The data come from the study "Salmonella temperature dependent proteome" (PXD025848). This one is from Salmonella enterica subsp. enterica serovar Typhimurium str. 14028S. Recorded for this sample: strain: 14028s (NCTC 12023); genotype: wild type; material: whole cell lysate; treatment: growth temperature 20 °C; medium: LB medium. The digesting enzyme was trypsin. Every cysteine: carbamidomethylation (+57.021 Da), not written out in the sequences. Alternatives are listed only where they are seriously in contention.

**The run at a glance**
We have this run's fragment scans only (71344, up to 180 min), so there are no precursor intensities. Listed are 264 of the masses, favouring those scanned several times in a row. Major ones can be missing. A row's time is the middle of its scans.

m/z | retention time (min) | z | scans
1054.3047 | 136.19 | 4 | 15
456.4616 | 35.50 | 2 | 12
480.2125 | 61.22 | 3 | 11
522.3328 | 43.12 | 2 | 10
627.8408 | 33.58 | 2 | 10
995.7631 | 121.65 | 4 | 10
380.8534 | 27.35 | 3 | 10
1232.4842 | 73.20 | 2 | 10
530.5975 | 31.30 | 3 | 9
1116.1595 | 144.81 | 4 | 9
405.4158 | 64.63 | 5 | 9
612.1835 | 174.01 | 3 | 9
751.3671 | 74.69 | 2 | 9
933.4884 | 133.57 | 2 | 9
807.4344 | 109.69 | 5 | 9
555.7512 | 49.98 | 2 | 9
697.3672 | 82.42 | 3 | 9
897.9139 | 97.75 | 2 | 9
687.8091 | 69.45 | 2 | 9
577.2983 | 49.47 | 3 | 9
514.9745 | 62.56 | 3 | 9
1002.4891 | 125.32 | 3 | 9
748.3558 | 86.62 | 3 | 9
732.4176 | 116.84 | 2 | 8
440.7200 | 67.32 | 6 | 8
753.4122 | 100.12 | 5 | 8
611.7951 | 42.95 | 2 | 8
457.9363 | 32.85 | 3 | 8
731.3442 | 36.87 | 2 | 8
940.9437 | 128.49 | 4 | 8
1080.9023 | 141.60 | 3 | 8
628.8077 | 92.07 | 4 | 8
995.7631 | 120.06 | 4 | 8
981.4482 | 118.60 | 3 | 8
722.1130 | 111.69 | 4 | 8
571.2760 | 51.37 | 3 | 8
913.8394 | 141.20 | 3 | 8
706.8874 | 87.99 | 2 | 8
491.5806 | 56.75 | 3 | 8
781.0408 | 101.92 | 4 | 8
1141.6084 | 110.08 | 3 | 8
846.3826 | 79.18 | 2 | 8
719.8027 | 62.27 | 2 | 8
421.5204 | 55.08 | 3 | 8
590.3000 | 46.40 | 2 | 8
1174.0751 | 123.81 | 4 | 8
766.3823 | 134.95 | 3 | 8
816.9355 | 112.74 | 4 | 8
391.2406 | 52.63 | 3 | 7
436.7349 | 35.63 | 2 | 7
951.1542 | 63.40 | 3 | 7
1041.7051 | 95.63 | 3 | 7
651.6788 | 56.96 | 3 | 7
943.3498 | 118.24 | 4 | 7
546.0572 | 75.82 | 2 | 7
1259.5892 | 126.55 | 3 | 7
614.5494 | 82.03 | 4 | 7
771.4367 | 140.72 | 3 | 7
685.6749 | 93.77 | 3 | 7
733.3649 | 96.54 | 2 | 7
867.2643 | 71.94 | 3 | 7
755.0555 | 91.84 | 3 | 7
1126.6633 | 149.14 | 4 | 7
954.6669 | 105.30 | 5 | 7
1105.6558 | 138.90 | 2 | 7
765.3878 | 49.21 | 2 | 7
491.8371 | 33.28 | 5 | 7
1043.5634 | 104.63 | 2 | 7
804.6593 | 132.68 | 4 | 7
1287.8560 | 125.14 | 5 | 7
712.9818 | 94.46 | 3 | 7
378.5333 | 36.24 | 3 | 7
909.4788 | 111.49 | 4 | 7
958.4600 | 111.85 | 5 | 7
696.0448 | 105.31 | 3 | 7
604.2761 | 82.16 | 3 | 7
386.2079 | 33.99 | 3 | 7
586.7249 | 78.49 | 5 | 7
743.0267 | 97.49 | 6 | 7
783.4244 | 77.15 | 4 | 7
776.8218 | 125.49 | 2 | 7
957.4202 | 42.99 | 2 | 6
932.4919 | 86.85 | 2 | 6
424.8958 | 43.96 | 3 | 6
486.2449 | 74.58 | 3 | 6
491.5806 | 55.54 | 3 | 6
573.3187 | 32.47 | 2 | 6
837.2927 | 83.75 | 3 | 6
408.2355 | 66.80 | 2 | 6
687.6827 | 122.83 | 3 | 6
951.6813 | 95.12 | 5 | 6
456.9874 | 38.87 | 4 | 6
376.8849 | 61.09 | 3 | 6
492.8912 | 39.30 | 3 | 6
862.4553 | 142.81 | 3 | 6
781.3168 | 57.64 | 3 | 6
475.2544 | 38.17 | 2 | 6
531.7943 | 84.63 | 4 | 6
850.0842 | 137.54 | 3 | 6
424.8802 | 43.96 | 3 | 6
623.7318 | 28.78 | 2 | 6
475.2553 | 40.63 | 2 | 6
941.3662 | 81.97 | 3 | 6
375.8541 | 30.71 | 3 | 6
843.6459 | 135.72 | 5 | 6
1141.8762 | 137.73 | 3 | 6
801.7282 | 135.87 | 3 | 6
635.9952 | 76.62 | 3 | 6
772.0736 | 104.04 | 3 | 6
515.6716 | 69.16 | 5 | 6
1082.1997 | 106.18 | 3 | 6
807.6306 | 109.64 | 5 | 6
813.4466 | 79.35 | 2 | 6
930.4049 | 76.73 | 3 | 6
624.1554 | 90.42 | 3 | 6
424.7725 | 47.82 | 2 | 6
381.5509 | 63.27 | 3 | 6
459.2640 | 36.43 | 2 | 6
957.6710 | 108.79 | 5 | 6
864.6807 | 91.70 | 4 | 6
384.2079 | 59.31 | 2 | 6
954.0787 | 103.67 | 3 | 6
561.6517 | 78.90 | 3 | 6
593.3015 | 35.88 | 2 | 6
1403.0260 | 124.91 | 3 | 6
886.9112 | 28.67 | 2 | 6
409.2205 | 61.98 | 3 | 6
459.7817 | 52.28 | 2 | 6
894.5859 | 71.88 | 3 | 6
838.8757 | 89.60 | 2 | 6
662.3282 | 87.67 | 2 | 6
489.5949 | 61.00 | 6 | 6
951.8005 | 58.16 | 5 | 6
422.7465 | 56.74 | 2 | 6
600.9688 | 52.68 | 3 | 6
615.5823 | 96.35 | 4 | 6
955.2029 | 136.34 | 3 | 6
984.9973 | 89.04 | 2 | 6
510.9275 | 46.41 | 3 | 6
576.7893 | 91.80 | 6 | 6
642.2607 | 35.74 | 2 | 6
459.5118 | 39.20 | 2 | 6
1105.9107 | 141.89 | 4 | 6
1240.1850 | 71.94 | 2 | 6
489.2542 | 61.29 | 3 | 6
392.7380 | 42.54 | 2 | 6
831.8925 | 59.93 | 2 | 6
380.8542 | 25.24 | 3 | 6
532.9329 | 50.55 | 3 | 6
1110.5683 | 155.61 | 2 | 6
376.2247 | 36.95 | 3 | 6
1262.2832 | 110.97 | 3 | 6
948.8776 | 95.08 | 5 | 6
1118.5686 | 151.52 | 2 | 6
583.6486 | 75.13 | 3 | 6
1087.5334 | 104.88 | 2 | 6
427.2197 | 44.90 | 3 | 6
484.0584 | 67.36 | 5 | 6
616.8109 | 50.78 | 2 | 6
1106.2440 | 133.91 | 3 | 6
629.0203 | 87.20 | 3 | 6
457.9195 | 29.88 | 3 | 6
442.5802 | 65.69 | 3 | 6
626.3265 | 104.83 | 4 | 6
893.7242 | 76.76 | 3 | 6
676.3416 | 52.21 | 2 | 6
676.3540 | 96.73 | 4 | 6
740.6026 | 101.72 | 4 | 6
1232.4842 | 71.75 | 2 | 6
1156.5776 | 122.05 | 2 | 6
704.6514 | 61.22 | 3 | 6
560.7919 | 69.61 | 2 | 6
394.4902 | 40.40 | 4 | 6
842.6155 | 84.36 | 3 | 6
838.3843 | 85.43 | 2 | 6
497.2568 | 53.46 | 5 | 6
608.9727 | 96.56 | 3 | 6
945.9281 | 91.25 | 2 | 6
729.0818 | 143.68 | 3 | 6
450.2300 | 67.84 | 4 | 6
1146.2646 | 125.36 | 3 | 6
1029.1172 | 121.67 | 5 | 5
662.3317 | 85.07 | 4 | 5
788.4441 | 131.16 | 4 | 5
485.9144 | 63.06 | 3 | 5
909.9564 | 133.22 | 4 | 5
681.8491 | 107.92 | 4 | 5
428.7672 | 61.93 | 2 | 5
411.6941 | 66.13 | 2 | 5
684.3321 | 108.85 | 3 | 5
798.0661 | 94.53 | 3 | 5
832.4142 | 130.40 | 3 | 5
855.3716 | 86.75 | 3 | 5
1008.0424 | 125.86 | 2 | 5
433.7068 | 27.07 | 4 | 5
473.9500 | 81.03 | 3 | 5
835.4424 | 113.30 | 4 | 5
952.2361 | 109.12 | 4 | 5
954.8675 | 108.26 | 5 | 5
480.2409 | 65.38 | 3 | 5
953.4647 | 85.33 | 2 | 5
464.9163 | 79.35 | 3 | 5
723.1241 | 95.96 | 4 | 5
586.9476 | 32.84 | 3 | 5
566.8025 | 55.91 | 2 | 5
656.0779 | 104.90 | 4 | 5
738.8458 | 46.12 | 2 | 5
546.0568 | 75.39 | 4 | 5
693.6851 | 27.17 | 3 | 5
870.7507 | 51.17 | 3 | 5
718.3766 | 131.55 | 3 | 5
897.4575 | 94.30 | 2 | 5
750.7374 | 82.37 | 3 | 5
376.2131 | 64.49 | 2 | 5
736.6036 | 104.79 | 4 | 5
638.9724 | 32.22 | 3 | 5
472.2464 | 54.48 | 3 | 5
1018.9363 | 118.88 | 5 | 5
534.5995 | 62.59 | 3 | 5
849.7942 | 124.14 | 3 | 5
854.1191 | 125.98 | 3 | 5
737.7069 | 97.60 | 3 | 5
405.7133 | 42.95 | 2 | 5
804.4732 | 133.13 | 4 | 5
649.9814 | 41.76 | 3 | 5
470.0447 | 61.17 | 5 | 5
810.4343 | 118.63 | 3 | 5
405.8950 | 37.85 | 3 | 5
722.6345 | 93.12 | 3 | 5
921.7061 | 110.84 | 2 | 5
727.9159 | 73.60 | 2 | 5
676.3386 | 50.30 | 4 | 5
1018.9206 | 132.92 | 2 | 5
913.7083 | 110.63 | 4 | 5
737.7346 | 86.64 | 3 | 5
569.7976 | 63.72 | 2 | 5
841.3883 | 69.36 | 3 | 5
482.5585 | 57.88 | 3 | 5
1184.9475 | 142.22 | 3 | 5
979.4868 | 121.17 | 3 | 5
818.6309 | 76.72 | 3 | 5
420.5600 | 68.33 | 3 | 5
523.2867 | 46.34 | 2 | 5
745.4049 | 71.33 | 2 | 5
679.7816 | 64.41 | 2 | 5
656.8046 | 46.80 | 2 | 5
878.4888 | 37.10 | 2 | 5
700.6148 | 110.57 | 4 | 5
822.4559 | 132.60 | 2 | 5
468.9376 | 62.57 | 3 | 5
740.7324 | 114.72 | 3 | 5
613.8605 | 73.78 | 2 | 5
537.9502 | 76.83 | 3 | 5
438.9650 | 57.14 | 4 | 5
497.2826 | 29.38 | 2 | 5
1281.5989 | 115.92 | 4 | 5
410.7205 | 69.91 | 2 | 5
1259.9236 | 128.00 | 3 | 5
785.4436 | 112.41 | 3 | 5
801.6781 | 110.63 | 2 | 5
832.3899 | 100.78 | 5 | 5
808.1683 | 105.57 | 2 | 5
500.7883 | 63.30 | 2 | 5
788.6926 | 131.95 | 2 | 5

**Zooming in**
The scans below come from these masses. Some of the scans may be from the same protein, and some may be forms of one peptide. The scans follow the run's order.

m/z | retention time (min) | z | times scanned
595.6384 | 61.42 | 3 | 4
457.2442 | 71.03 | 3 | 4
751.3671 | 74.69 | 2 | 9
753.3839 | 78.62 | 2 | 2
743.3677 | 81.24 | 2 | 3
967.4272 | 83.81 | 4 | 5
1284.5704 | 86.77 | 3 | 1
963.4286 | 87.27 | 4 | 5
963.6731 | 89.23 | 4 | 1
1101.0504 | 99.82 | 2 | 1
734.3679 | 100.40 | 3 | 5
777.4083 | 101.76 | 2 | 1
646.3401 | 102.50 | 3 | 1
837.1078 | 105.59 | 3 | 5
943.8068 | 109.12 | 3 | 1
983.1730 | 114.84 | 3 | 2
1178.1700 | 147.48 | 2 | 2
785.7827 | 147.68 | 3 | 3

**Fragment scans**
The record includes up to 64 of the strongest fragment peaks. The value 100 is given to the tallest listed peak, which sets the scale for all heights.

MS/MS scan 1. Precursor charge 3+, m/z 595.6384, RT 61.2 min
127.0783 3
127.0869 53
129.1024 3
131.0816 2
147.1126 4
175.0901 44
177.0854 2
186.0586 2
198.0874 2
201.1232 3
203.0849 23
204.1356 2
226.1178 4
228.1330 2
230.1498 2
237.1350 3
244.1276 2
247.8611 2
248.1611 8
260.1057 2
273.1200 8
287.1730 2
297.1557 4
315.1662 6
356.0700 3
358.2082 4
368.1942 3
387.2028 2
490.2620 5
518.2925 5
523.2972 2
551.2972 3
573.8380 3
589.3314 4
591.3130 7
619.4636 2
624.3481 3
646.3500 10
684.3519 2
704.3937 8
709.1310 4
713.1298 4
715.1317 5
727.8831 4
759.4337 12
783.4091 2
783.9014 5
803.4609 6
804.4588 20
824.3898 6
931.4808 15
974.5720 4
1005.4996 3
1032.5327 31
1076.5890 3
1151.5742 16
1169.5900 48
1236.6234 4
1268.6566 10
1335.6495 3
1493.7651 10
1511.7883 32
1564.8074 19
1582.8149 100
Annotation: y1+ +K 147.11, y2+ +T 248.16, y5+ +GNV 518.29, y6+ +A 589.33, y7+ +G 646.35, y8+ +I 759.43, y10+ +GD 931.48, y11+ +T 1032.53, y12+ +H 1169.59, y13+ +V 1268.66, y15++ +SV 727.88, y16+ +G 1511.79, y17+ +A 1582.81, b2+ +AM 203.08, y1-H2O+ 129.10, y2-H2O+ 230.15, y7-NH3++ 315.17, y12-H2O+ 1151.57, y16-H2O+ 1493.77, y17-H2O+ 1564.81, a2+ 175.09, VT internal 201.12, GSV-H2O internal 226.12, VH internal 237.14, GSV internal 244.13, MAG internal 260.11
Top hit: AMAGSVVHTGDIGAGNVTK
Assignment confidence: 99%

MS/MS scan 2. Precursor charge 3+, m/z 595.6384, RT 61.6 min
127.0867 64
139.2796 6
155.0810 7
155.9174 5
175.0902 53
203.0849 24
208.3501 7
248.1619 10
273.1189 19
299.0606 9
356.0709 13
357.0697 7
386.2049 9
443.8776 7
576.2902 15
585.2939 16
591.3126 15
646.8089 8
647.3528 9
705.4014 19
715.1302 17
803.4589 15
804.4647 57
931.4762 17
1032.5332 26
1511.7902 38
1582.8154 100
Same precursor as scan 1 and at about the same time. The peaks in common include that scan's b2+, y2+, y10+, y11+, y16+ and y17+.
Annotation: y2+ +TK 248.16, y10+ 931.48, y11+ +T 1032.53, y12++ +H 585.29, y16+ 1511.79, y17+ +A 1582.82, b2+ +AM 203.08, y12-H2O++ 576.29, a2+ 175.09
Top hit: AMAGSVVHTGDIGAGNVTK
Assignment confidence: 90%

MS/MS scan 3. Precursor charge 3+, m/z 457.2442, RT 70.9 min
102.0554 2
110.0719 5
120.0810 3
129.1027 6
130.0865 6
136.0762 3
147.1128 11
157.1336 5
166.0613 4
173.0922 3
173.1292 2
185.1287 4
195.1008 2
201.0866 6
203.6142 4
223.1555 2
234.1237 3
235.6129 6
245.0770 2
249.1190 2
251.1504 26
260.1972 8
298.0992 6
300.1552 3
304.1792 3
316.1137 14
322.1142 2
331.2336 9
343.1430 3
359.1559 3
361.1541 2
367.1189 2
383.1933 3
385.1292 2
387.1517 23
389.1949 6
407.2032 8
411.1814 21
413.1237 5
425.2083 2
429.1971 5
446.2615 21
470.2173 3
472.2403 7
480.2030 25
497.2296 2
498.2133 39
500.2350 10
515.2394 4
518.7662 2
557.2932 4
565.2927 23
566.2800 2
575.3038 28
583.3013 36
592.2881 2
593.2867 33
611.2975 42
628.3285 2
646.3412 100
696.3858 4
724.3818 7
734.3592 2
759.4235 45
Annotation: y1+ +K 147.11, y2+ +I 260.20, y3+ +A 331.23, y4+ +D 446.26, y5+ +E 575.30, y6+ +A 646.34, y7+ +L 759.42, b2+ +IH 251.15, b3+ +C 411.18, b4+ +S 498.21, b5+ +I 611.30, b6+ +L 724.38, y1-H2O+ 129.10, y1-NH3+ 130.09, y5-H2O+ 557.29, y6-H2O+ 628.33, b4-H2O+ 480.20, b5-H2O+ 593.29, a2+ 223.16, a4+ 470.22, a5+ 583.30, a6+ 696.39, LA-CO internal 157.13, AE-CO internal 173.09, LA internal 185.13, AE internal 201.09, ED internal 245.08, HC internal 298.10, DAI internal 300.16, AED internal 316.11, CSI-H2O internal 343.14, CSI internal 361.15, HCS-H2O internal 367.12, HCS internal 385.13, AEDA internal 387.15, LAED internal 429.20, imm E 102.06, imm H 110.07
Top hit: IHCSILAEDAIK
Assignment confidence: 99%

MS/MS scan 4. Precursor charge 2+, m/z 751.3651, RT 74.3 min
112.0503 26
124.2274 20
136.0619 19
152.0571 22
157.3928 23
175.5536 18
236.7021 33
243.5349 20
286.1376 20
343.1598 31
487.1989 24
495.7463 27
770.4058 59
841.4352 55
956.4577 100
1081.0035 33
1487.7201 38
Annotation: y8+ 770.41, y9+ +A 841.44, y10+ +D 956.46, b3+ +GVE 286.14
Top hit: GVEM(ox)LDAPVSGGEPK
Assignment confidence: 90%

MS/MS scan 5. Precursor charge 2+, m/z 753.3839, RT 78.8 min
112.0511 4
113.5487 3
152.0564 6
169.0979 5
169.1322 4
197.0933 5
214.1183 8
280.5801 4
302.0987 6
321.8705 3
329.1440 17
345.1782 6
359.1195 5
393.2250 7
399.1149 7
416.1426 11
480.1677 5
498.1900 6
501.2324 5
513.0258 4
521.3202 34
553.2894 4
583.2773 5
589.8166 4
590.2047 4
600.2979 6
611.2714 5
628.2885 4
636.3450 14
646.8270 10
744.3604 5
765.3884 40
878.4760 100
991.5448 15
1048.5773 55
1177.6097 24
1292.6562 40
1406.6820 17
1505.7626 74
Annotation: y4+ 521.32, y5+ +D 636.35, y6+ +E 765.39, y7+ +I 878.48, y8+ +I 991.54, y9+ +G 1048.58, y10+ +E 1177.61, y11+ +D 1292.66, y11++ 646.83, y12+ +N 1406.68, b2+ +VN 214.12, b3+ +D 329.14, b6+ +EGI 628.29, b2-NH3+ 197.09, b5-NH3+ 498.19, b6-NH3+ 611.27, a6+ 600.30, parent+ 1505.76, DEG internal 302.10, NDE internal 359.12, NDEG internal 416.14
Top hit: VNDEGIIEDARFK
Assignment confidence: 99%

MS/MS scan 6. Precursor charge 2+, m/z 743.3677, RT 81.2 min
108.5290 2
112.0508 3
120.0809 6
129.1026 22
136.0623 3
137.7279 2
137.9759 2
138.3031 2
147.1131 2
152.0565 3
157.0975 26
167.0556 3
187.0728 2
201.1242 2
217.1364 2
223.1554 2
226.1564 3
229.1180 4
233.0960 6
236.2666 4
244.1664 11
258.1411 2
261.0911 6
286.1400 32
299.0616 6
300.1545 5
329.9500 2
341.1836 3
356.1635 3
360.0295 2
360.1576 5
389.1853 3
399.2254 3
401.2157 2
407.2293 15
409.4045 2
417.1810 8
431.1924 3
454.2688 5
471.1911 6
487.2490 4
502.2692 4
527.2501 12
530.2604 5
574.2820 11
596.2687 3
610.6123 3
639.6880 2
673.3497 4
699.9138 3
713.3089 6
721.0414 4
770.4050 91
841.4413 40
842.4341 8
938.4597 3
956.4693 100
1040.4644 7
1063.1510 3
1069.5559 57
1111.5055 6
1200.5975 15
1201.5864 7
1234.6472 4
Relative to scan 4, the neutral mass is about 15.99 Da lighter. Shared peaks include that scan's b3+, y8+, y9+ and y10+.
Annotation: y1+ +K 147.11, y2+ +P 244.17, y5+ +GGE 487.25, y6+ +S 574.28, y7+ +V 673.35, y8+ +P 770.41, y9+ +A 841.44, y10+ +D 956.47, y11+ +L 1069.56, y12+ +M 1200.60, b2+ +GV 157.10, b3+ +E 286.14, b4+ +M 417.18, b5+ +L 530.26, y2-H2O+ 226.16, y10-H2O+ 938.46, a2+ 129.10, a3+ 258.14, a4+ 389.19, a5+ 502.27, DA internal 187.07, VE-CO internal 201.12, VE internal 229.12, EM-CO internal 233.10, EM internal 261.09, LDA internal 300.15, PVSG internal 341.18, VEM internal 360.16, PVSGGE internal 527.25
Top hit: GVEMLDAPVSGGEPK
Assignment confidence: 99%

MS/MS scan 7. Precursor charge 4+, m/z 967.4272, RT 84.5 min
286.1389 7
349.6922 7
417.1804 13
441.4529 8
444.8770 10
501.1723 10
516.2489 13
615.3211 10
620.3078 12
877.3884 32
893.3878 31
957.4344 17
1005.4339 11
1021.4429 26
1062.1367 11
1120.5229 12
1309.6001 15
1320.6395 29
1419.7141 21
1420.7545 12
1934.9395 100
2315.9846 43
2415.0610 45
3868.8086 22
Annotation: y8+ 893.39, y10+ +GA 1021.44, y11+ +V 1120.52, y20++ 1005.43, b20+ 2315.98, b21+ +V 2415.06, b11-NH3+ 1320.64
Top hit: VIDHYENPRNVGSFDNNDDNVGSGMVGAPACGDVM(ox)K
Assignment confidence: 60%

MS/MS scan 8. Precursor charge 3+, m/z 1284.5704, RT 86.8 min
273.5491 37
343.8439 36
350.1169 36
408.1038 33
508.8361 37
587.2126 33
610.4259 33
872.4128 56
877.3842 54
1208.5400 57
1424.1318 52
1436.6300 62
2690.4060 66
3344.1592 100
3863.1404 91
Annotation: y8+ 877.38, y15+ 1436.63, b15++ 872.41
Top hit: VIDHYENPRNVGSFDNNDDNVGSGMVGAPACGDVMK via the M+1 peak
Assignment confidence: 40%
Other possibilities: VIDHYENPRNVGSFDNN(deam)DDNVGSGMVGAPACGDVMK (confidence 5%); VIDHYENPRNVGSFDN(deam)NDDNVGSGMVGAPACGDVMK (confidence 5%)
The 1 Da shift has two readings: isotope or deamidation.

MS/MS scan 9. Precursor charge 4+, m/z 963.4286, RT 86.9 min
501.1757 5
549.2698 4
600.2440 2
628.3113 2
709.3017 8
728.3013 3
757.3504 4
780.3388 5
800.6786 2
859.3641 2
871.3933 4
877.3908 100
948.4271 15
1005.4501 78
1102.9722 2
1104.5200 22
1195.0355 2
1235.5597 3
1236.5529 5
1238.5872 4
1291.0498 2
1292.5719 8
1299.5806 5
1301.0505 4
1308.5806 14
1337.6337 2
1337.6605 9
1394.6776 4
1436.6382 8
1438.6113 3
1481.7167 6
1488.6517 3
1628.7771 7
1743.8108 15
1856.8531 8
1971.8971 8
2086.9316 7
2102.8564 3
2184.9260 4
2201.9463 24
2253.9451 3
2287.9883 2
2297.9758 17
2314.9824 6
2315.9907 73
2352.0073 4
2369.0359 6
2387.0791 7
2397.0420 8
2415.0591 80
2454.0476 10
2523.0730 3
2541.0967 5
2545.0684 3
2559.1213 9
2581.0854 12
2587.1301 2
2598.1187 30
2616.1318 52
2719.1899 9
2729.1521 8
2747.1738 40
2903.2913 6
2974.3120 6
Annotation: y5+ 549.27, y6+ +C 709.30, y7+ +A 780.34, y8+ +P 877.39, y9+ +A 948.43, y10+ +G 1005.45, y11+ +V 1104.52, y12+ +M 1235.56, y13+ +G 1292.57, y15+ +GS 1436.64, b5+ 628.31, b6+ +E 757.35, b7+ +N 871.39, b10+ +PRN 1238.59, b11+ +V 1337.66, b12+ +G 1394.68, b13+ +S 1481.72, b14+ +F 1628.78, b15+ +D 1743.81, b17+ +NN 1971.90, b18+ +D 2086.93, b19+ +D 2201.95, b20+ +N 2315.99, b21+ +V 2415.06, b22++ +G 1236.55, b23+ +S 2559.12, b24+ +G 2616.13, b24++ 1308.58, b25+ +M 2747.17, b27+ +VG 2903.29, b28+ +A 2974.31, b19-NH3+ 2184.93, b20-H2O+ 2297.98, b21-H2O+ 2397.04, b22-H2O+ 2454.05, b23-H2O+ 2541.10, b24-H2O+ 2598.12, b24-H2O++ 1299.58, b25-H2O+ 2729.15, a20+ 2287.99, a21+ 2387.08, a25+ 2719.19, PACGD internal 501.18, PACGDV internal 600.24
Top hit: VIDHYENPRNVGSFDNNDDNVGSGMVGAPACGDVMK
Assignment confidence: 99%

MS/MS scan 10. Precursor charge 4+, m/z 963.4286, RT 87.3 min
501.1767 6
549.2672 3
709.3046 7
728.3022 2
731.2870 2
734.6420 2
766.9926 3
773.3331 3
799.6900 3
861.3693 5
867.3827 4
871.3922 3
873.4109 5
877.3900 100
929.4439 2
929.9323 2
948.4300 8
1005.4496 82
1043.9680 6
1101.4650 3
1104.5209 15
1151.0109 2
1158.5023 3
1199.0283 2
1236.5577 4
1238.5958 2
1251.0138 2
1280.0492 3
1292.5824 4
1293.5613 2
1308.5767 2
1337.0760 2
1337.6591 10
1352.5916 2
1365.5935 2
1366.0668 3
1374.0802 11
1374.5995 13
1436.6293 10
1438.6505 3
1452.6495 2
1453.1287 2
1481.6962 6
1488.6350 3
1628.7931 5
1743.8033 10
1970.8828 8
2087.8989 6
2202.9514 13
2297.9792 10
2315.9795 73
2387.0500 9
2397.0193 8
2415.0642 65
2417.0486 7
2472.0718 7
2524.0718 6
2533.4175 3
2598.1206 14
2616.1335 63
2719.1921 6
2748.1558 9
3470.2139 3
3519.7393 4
The same precursor as scan 9 and at about the same time. The peaks in common include that scan's y5+, y6+, y8+, y9+, y10+, y11+, y13+ and y15+.
Annotation: y5+ 549.27, y6+ +C 709.30, y8+ +PA 877.39, y9+ +A 948.43, y10+ +G 1005.45, y11+ +V 1104.52, y13+ +GM 1292.58, y15+ +GS 1436.63, b7+ 871.39, b10+ +PRN 1238.60, b11+ +V 1337.66, b13+ +GS 1481.70, b14+ +F 1628.79, b15+ +D 1743.80, b16++ +N 929.44, b18++ +ND 1043.97, b19++ +D 1101.47, b19+++ 734.64, b20+ +N 2315.98, b20++ 1158.50, b21+ +V 2415.06, b22+ +G 2472.07, b22++ 1236.56, b23++ +S 1280.05, b24+ +G 2616.13, b24++ 1308.58, b25++ +M 1374.08, b20-H2O+ 2297.98, b21-H2O+ 2397.02, b21-H2O++ 1199.03, b24-H2O+ 2598.12, b25-NH3++ 1365.59, a21+ 2387.05, PACGD internal 501.18
Top hit: VIDHYENPRNVGSFDNNDDNVGSGMVGAPACGDVMK
Assignment confidence: 99%

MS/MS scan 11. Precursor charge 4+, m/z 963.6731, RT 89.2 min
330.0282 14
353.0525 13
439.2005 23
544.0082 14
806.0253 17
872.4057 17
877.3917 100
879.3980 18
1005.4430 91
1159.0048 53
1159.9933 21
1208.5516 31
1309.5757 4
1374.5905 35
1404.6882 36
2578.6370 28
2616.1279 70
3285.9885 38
Annotation: y8+ 877.39, y8++ 439.20, y10+ +GA 1005.44, b15++ 872.41, b20++ 1159.00, b21+++ +V 806.03, b25++ 1374.59
Top hit: VIDHYENPRNVGSFDNNDDN(deam)VGSGMVGAPACGDVMK
Assignment confidence: 20%
Other possibilities: VIDHYENPRNVGSFDNN(deam)DDNVGSGMVGAPACGDVMK (confidence 15%); VIDHYENPRNVGSFDN(deam)NDDNVGSGMVGAPACGDVMK (confidence 15%)
The peaks do not settle the modification site.

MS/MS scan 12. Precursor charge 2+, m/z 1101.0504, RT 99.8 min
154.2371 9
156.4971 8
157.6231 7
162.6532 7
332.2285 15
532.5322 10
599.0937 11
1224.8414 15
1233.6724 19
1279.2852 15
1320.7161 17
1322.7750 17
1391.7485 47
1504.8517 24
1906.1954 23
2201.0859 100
Annotation: y3+ +KGK 332.23, y11+ 1233.67, y12+ +S 1320.72, y13+ +A 1391.75, y14+ +I 1504.85, parent+ 2201.09
Top hit: TYGCGSAIASSSLVTEWVKGK
Assignment confidence: 90%

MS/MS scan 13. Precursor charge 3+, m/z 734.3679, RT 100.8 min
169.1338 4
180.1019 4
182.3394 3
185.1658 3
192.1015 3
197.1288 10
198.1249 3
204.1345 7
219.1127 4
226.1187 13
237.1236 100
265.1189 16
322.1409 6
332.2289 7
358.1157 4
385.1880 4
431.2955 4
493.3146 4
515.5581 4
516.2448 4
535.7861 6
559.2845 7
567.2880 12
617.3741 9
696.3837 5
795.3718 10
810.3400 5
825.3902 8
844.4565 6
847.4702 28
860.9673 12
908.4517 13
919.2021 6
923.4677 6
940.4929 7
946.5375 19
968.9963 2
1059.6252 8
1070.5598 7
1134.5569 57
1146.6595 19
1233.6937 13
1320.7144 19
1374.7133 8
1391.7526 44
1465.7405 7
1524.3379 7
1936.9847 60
Same neutral mass as scan 12, at another charge. Recurring here: that scan's y3+, y11+, y12+ and y13+.
Annotation: y2+ +GK 204.13, y3+ +K 332.23, y4+ +V 431.30, y5+ +W 617.37, y7+ +TE 847.47, y8+ +V 946.54, y9+ +L 1059.63, y10+ +S 1146.66, y11+ +S 1233.69, y12+ +S 1320.71, y13+ +A 1391.75, y13++ 696.38, y18++ 940.49, y19+ +G 1936.98, y19++ 969.00, b2+ +TY 265.12, b3+ +G 322.14, b8+ 810.34, y13-NH3+ 1374.71, a2+ 237.12, VTEW internal 516.24
Top hit: TYGCGSAIASSSLVTEWVKGK
Assignment confidence: 99%

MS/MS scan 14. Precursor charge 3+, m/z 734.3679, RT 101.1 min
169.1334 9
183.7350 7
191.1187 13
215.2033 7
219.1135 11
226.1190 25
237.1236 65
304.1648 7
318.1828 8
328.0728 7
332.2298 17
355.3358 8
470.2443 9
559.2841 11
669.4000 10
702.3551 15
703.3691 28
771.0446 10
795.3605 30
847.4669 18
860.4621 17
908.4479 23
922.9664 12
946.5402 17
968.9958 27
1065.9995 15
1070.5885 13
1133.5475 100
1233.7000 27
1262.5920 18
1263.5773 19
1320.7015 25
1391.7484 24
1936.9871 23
The same precursor as scan 13 and at about the same time. Recurring here: that scan's y3+, y7+, y8+, y11+, y12+, y13+, y19+ and y19++.
Annotation: y3+ +KGK 332.23, y7+ 847.47, y8+ +V 946.54, y11+ +SSL 1233.70, y12+ +S 1320.70, y13+ +A 1391.75, y17++ 860.46, y19+ +GC 1936.99, y19++ 969.00, a2+ 237.12
Top hit: TYGCGSAIASSSLVTEWVKGK
Assignment confidence: 90%

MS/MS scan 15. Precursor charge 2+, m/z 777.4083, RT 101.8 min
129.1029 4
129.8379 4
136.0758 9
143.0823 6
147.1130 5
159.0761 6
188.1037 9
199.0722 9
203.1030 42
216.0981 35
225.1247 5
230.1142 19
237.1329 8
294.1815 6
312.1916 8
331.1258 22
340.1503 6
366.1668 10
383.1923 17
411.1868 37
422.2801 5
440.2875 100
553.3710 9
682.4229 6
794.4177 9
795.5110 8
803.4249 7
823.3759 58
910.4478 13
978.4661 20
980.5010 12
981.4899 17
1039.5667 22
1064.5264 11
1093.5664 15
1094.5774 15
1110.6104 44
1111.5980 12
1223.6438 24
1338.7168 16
Annotation: y1+ +K 147.11, y4+ +PPV 440.29, y5+ +L 553.37, y9+ 1039.57, y10+ +A 1110.61, y12+ +DI 1338.72, b2+ +NT 216.10, b3+ +D 331.13, y1-H2O+ 129.10, y4-H2O+ 422.28, b2-NH3+ 199.07, a2+ 188.10, PPV internal 294.18
Top hit: NTDIADELELPPVK
Assignment confidence: 99%

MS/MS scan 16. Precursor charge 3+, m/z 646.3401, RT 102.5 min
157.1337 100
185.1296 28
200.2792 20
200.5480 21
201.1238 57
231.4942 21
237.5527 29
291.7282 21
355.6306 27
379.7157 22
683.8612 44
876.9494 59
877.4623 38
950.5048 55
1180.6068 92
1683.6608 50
Annotation: y9+ 950.50, y11+ +MV 1180.61, y13++ +SV 683.86, y17++ 876.95, b2+ +AI 185.13, a2+ 157.13, LS internal 201.12
Top hit: AIDGTLSVMVGGDKAIFDK
Assignment confidence: 60%

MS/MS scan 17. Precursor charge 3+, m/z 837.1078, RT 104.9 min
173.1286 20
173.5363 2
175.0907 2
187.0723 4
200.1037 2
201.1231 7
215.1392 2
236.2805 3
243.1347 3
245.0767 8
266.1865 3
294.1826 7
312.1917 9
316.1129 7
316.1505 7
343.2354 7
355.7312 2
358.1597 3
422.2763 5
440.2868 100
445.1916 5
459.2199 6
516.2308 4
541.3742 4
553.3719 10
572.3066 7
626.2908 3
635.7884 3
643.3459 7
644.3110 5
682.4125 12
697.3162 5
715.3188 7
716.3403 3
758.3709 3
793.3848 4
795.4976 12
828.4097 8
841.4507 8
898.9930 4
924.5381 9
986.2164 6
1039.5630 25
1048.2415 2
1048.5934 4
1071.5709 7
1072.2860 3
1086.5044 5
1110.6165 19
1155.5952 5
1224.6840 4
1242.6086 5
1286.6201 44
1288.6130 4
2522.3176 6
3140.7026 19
Compared with scan 15, the neutral mass is about 955.50 Da heavier. Recurring here: that scan's y4+, y5+, y9+ and y10+. Shifted by that mass: scan 15's b3+ to 1286.62 (b12+ here).
Annotation: y3+ +PVK 343.24, y4+ +P 440.29, y5+ +L 553.37, y6+ +E 682.41, y7+ +L 795.50, y8+ +E 924.54, y9+ +D 1039.56, y10+ +A 1110.62, y15++ 841.45, b2+ +SL 201.12, b3+ +D 316.15, b4+ +E 445.19, b5+ +A 516.23, b7+ +QA 715.32, b8+ +I 828.41, b12+ 1286.62, b15++ +IAD 793.38, y4-H2O+ 422.28, b7-H2O+ 697.32, a2+ 173.13, AD internal 187.07, AQ internal 200.10, EL-CO internal 215.14, EL internal 243.13, DE internal 245.08, PPV internal 294.18, DEA internal 316.11, LDE internal 358.16, KNTD internal 459.22
Top hit: SLDEAQAIKNTDIADELELPPVK
Assignment confidence: 99%

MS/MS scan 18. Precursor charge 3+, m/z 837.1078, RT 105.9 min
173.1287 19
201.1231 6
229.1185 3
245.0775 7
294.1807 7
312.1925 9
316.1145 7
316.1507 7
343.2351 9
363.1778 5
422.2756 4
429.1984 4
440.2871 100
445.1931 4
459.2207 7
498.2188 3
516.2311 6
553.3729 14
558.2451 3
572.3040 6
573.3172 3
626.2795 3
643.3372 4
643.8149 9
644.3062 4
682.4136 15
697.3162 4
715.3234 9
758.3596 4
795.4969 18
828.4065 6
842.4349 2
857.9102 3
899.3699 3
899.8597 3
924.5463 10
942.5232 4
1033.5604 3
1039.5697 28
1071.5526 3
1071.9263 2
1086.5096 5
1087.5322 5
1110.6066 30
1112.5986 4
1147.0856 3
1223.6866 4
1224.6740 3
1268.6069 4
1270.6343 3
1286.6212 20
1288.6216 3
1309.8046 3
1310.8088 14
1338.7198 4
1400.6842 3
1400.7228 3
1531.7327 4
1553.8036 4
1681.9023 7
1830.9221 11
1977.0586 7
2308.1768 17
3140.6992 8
The same precursor as scan 17. Recurring here: that scan's y3+, y4+, y5+, y6+, y7+, y8+, y9+ and y10+.
Annotation: y3+ +PVK 343.24, y4+ +P 440.29, y5+ +L 553.37, y6+ +E 682.41, y7+ +L 795.50, y8+ +E 924.55, y9+ +D 1039.57, y10+ +A 1110.61, y11+ +I 1223.69, y12+ +D 1338.72, y14+ +NT 1553.80, y15+ +K 1681.90, b2+ +SL 201.12, b3+ +D 316.15, b4+ +E 445.19, b5+ +A 516.23, b7+ +QA 715.32, b8+ +I 828.41, b12+ 1286.62, b12++ 643.81, b16++ 857.91, y4-H2O+ 422.28, y18-NH3+ 1977.06, b5-H2O+ 498.22, b6-H2O+ 626.28, b7-H2O+ 697.32, b12-H2O+ 1268.61, a2+ 173.13, LD internal 229.12, DE internal 245.08, PPV internal 294.18, DEA internal 316.11, LDEA internal 429.20, KNTD internal 459.22
Top hit: SLDEAQAIKNTDIADELELPPVK
Assignment confidence: 99%

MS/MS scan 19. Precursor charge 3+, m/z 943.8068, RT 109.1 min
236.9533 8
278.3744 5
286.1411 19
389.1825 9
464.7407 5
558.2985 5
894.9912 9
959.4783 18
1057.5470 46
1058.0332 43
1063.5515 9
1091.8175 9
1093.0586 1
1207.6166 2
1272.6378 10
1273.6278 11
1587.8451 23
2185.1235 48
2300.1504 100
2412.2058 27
Relative to scan 6, the neutral mass is about 1343.68 Da heavier. Shared peaks include scan 6's b3+. Moved by the same mass: scan 6's y2+ to 1587.85 (y16+ here), y9+ to 2185.12 (y23+ here), y10+ to 2300.15 (y24+ here).
Annotation: y11+ 1063.55, y16+ 1587.85, y20++ 959.48, y22++ +PV 1057.55, y23+ +A 2185.12, y23++ 1093.06, y24+ +D 2300.15, y26++ +ML 1272.64, b3+ +GVE 286.14
Top hit: GVEMLDAPVSGGEPKAIDGTLSVMVGGDK
Assignment confidence: 90%

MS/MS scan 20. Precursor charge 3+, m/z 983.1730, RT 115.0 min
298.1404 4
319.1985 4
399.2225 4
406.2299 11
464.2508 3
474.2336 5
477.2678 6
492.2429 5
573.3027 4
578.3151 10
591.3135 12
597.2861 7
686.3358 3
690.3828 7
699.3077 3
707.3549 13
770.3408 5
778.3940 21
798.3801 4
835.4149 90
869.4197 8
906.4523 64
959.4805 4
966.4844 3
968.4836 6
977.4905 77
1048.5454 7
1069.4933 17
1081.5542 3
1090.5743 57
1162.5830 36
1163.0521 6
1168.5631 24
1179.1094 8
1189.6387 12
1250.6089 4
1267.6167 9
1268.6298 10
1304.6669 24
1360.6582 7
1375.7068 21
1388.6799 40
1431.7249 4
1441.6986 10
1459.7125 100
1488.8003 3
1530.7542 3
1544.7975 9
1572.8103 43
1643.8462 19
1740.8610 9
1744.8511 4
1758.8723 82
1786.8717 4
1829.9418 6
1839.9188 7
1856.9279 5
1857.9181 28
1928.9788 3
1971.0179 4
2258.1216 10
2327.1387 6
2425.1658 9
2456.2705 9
Annotation: y3+ +TAK 319.20, y4+ +S 406.23, y5+ +A 477.27, y6+ +T 578.32, y7+ +E 707.35, y8+ +A 778.39, y9+ +G 835.41, y10+ +A 906.45, y11+ +A 977.49, y12+ +I 1090.57, y13+ +V 1189.64, y14+ +D 1304.67, y15+ +A 1375.71, y16+ +I 1488.80, y23+ 2258.12, y24++ +V 1179.11, y25+ +V 2456.27, b5+ 492.24, b6+ +V 591.31, b7+ +V 690.38, b10+ +SDR 1048.55, b11+ +N 1162.58, b13+ +PE 1388.68, b14+ +A 1459.71, b15+ +I 1572.81, b16+ +A 1643.85, b17+ +D 1758.87, b18+ +V 1857.92, b19+ +I 1971.02, y11-H2O+ 959.48, b5-H2O+ 474.23, b6-H2O+ 573.30, b13-NH3++ 686.34, b14-H2O+ 1441.70, b17-H2O+ 1740.86, b18-H2O+ 1839.92, a5+ 464.25, a14+ 1431.72, a15+ 1544.80, a18+ 1829.94, PEA internal 298.14, IADV internal 399.22, PEAIAD internal 597.29
Top hit: AGYSLVVSDRNPEAIADVIAAGAETASTAK
Assignment confidence: 99%

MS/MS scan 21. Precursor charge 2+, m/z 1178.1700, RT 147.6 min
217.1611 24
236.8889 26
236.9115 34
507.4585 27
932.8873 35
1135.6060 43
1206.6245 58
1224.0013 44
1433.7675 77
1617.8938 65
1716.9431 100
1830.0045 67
Annotation: y11+ 1135.61, y12+ +A 1206.62, y14+ +NI 1433.77, y16+ +AL 1617.89, y17+ +V 1716.94, y18+ +I 1830.00
Top hit: LANQVIVALNIAAMSEALTLATK
Assignment confidence: 90%

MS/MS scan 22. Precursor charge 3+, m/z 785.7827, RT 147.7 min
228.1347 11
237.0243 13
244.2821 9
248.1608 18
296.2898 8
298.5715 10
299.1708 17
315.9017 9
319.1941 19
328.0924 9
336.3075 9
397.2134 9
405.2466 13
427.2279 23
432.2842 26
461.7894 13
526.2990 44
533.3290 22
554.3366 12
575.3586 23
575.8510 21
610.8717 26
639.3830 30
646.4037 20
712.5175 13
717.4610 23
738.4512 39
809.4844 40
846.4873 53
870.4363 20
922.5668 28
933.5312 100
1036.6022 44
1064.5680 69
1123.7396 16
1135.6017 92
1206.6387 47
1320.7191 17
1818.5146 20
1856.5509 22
Annotation: y2+ +TK 248.16, y3+ +A 319.19, y4+ +L 432.28, y5+ +T 533.33, y6+ +L 646.40, y7+ +A 717.46, y8+ +E 846.49, y9+ +S 933.53, y10+ +M 1064.57, y11+ +A 1135.60, y12+ +A 1206.64, b3+ +LAN 299.17, b4+ +Q 427.23, b5+ +V 526.30, b6+ +I 639.38, b7+ +V 738.45, b8+ +A 809.48, b9+ +L 922.57, b10+ +N 1036.60, QV internal 228.13
Top hit: LANQVIVALNIAAMSEALTLATK
Assignment confidence: 99%

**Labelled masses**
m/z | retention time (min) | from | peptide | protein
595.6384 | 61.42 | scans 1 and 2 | AMAGSVVHTGDIGAGNVTK | garR
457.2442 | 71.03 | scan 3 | IHCSILAEDAIK | nifU
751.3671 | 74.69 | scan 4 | GVEM(ox)LDAPVSGGEPK | garR
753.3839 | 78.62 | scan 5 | VNDEGIIEDARFK | nifU
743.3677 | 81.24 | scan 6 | GVEMLDAPVSGGEPK | garR
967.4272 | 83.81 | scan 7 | VIDHYENPRNVGSFDNNDDNVGSGMVGAPACGDVM(ox)K (uncertain) | nifU, if the peptide is right
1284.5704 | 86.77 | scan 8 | VIDHYENPRNVGSFDNNDDNVGSGMVGAPACGDVMK via the M+1 peak (only a guess) | nifU, if the peptide is right
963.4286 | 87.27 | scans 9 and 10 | VIDHYENPRNVGSFDNNDDNVGSGMVGAPACGDVMK | nifU
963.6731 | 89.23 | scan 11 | VIDHYENPRNVGSFDNNDDN(deam)VGSGMVGAPACGDVMK (only a guess) | nifU, if the peptide is right
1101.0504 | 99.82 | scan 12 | TYGCGSAIASSSLVTEWVKGK | nifU
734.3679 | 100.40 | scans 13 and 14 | TYGCGSAIASSSLVTEWVKGK | nifU
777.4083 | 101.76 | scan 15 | NTDIADELELPPVK | nifU
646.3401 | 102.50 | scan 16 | AIDGTLSVMVGGDKAIFDK (uncertain) | garR, if the peptide is right
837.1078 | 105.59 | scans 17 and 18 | SLDEAQAIKNTDIADELELPPVK | nifU
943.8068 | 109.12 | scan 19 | GVEMLDAPVSGGEPKAIDGTLSVMVGGDK | garR
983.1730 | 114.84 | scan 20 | AGYSLVVSDRNPEAIADVIAAGAETASTAK | garR
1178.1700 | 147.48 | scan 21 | LANQVIVALNIAAMSEALTLATK | garR
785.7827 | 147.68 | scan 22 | LANQVIVALNIAAMSEALTLATK | garR

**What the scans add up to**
- Scans 1, 2, 4, 6, 19, 20, 21 and 22: 5 peptides of 2-hydroxy-3-oxopropionate reductase (garR, A0A0F6B734). These scans cover residues 24-53, 114-142 and 154-195 of its 296 residues. Scan 16 may belong here too.
- Scans 3, 5, 9, 10, 12, 13, 14, 15, 17 and 18: 6 peptides of Iron-sulfur cluster assembly scaffold protein IscU (nifU, A0A0F6B4V7). These scans cover residues 7-42 and 47-115 of its 128 residues. Scans 7, 8 and 11 may belong here too.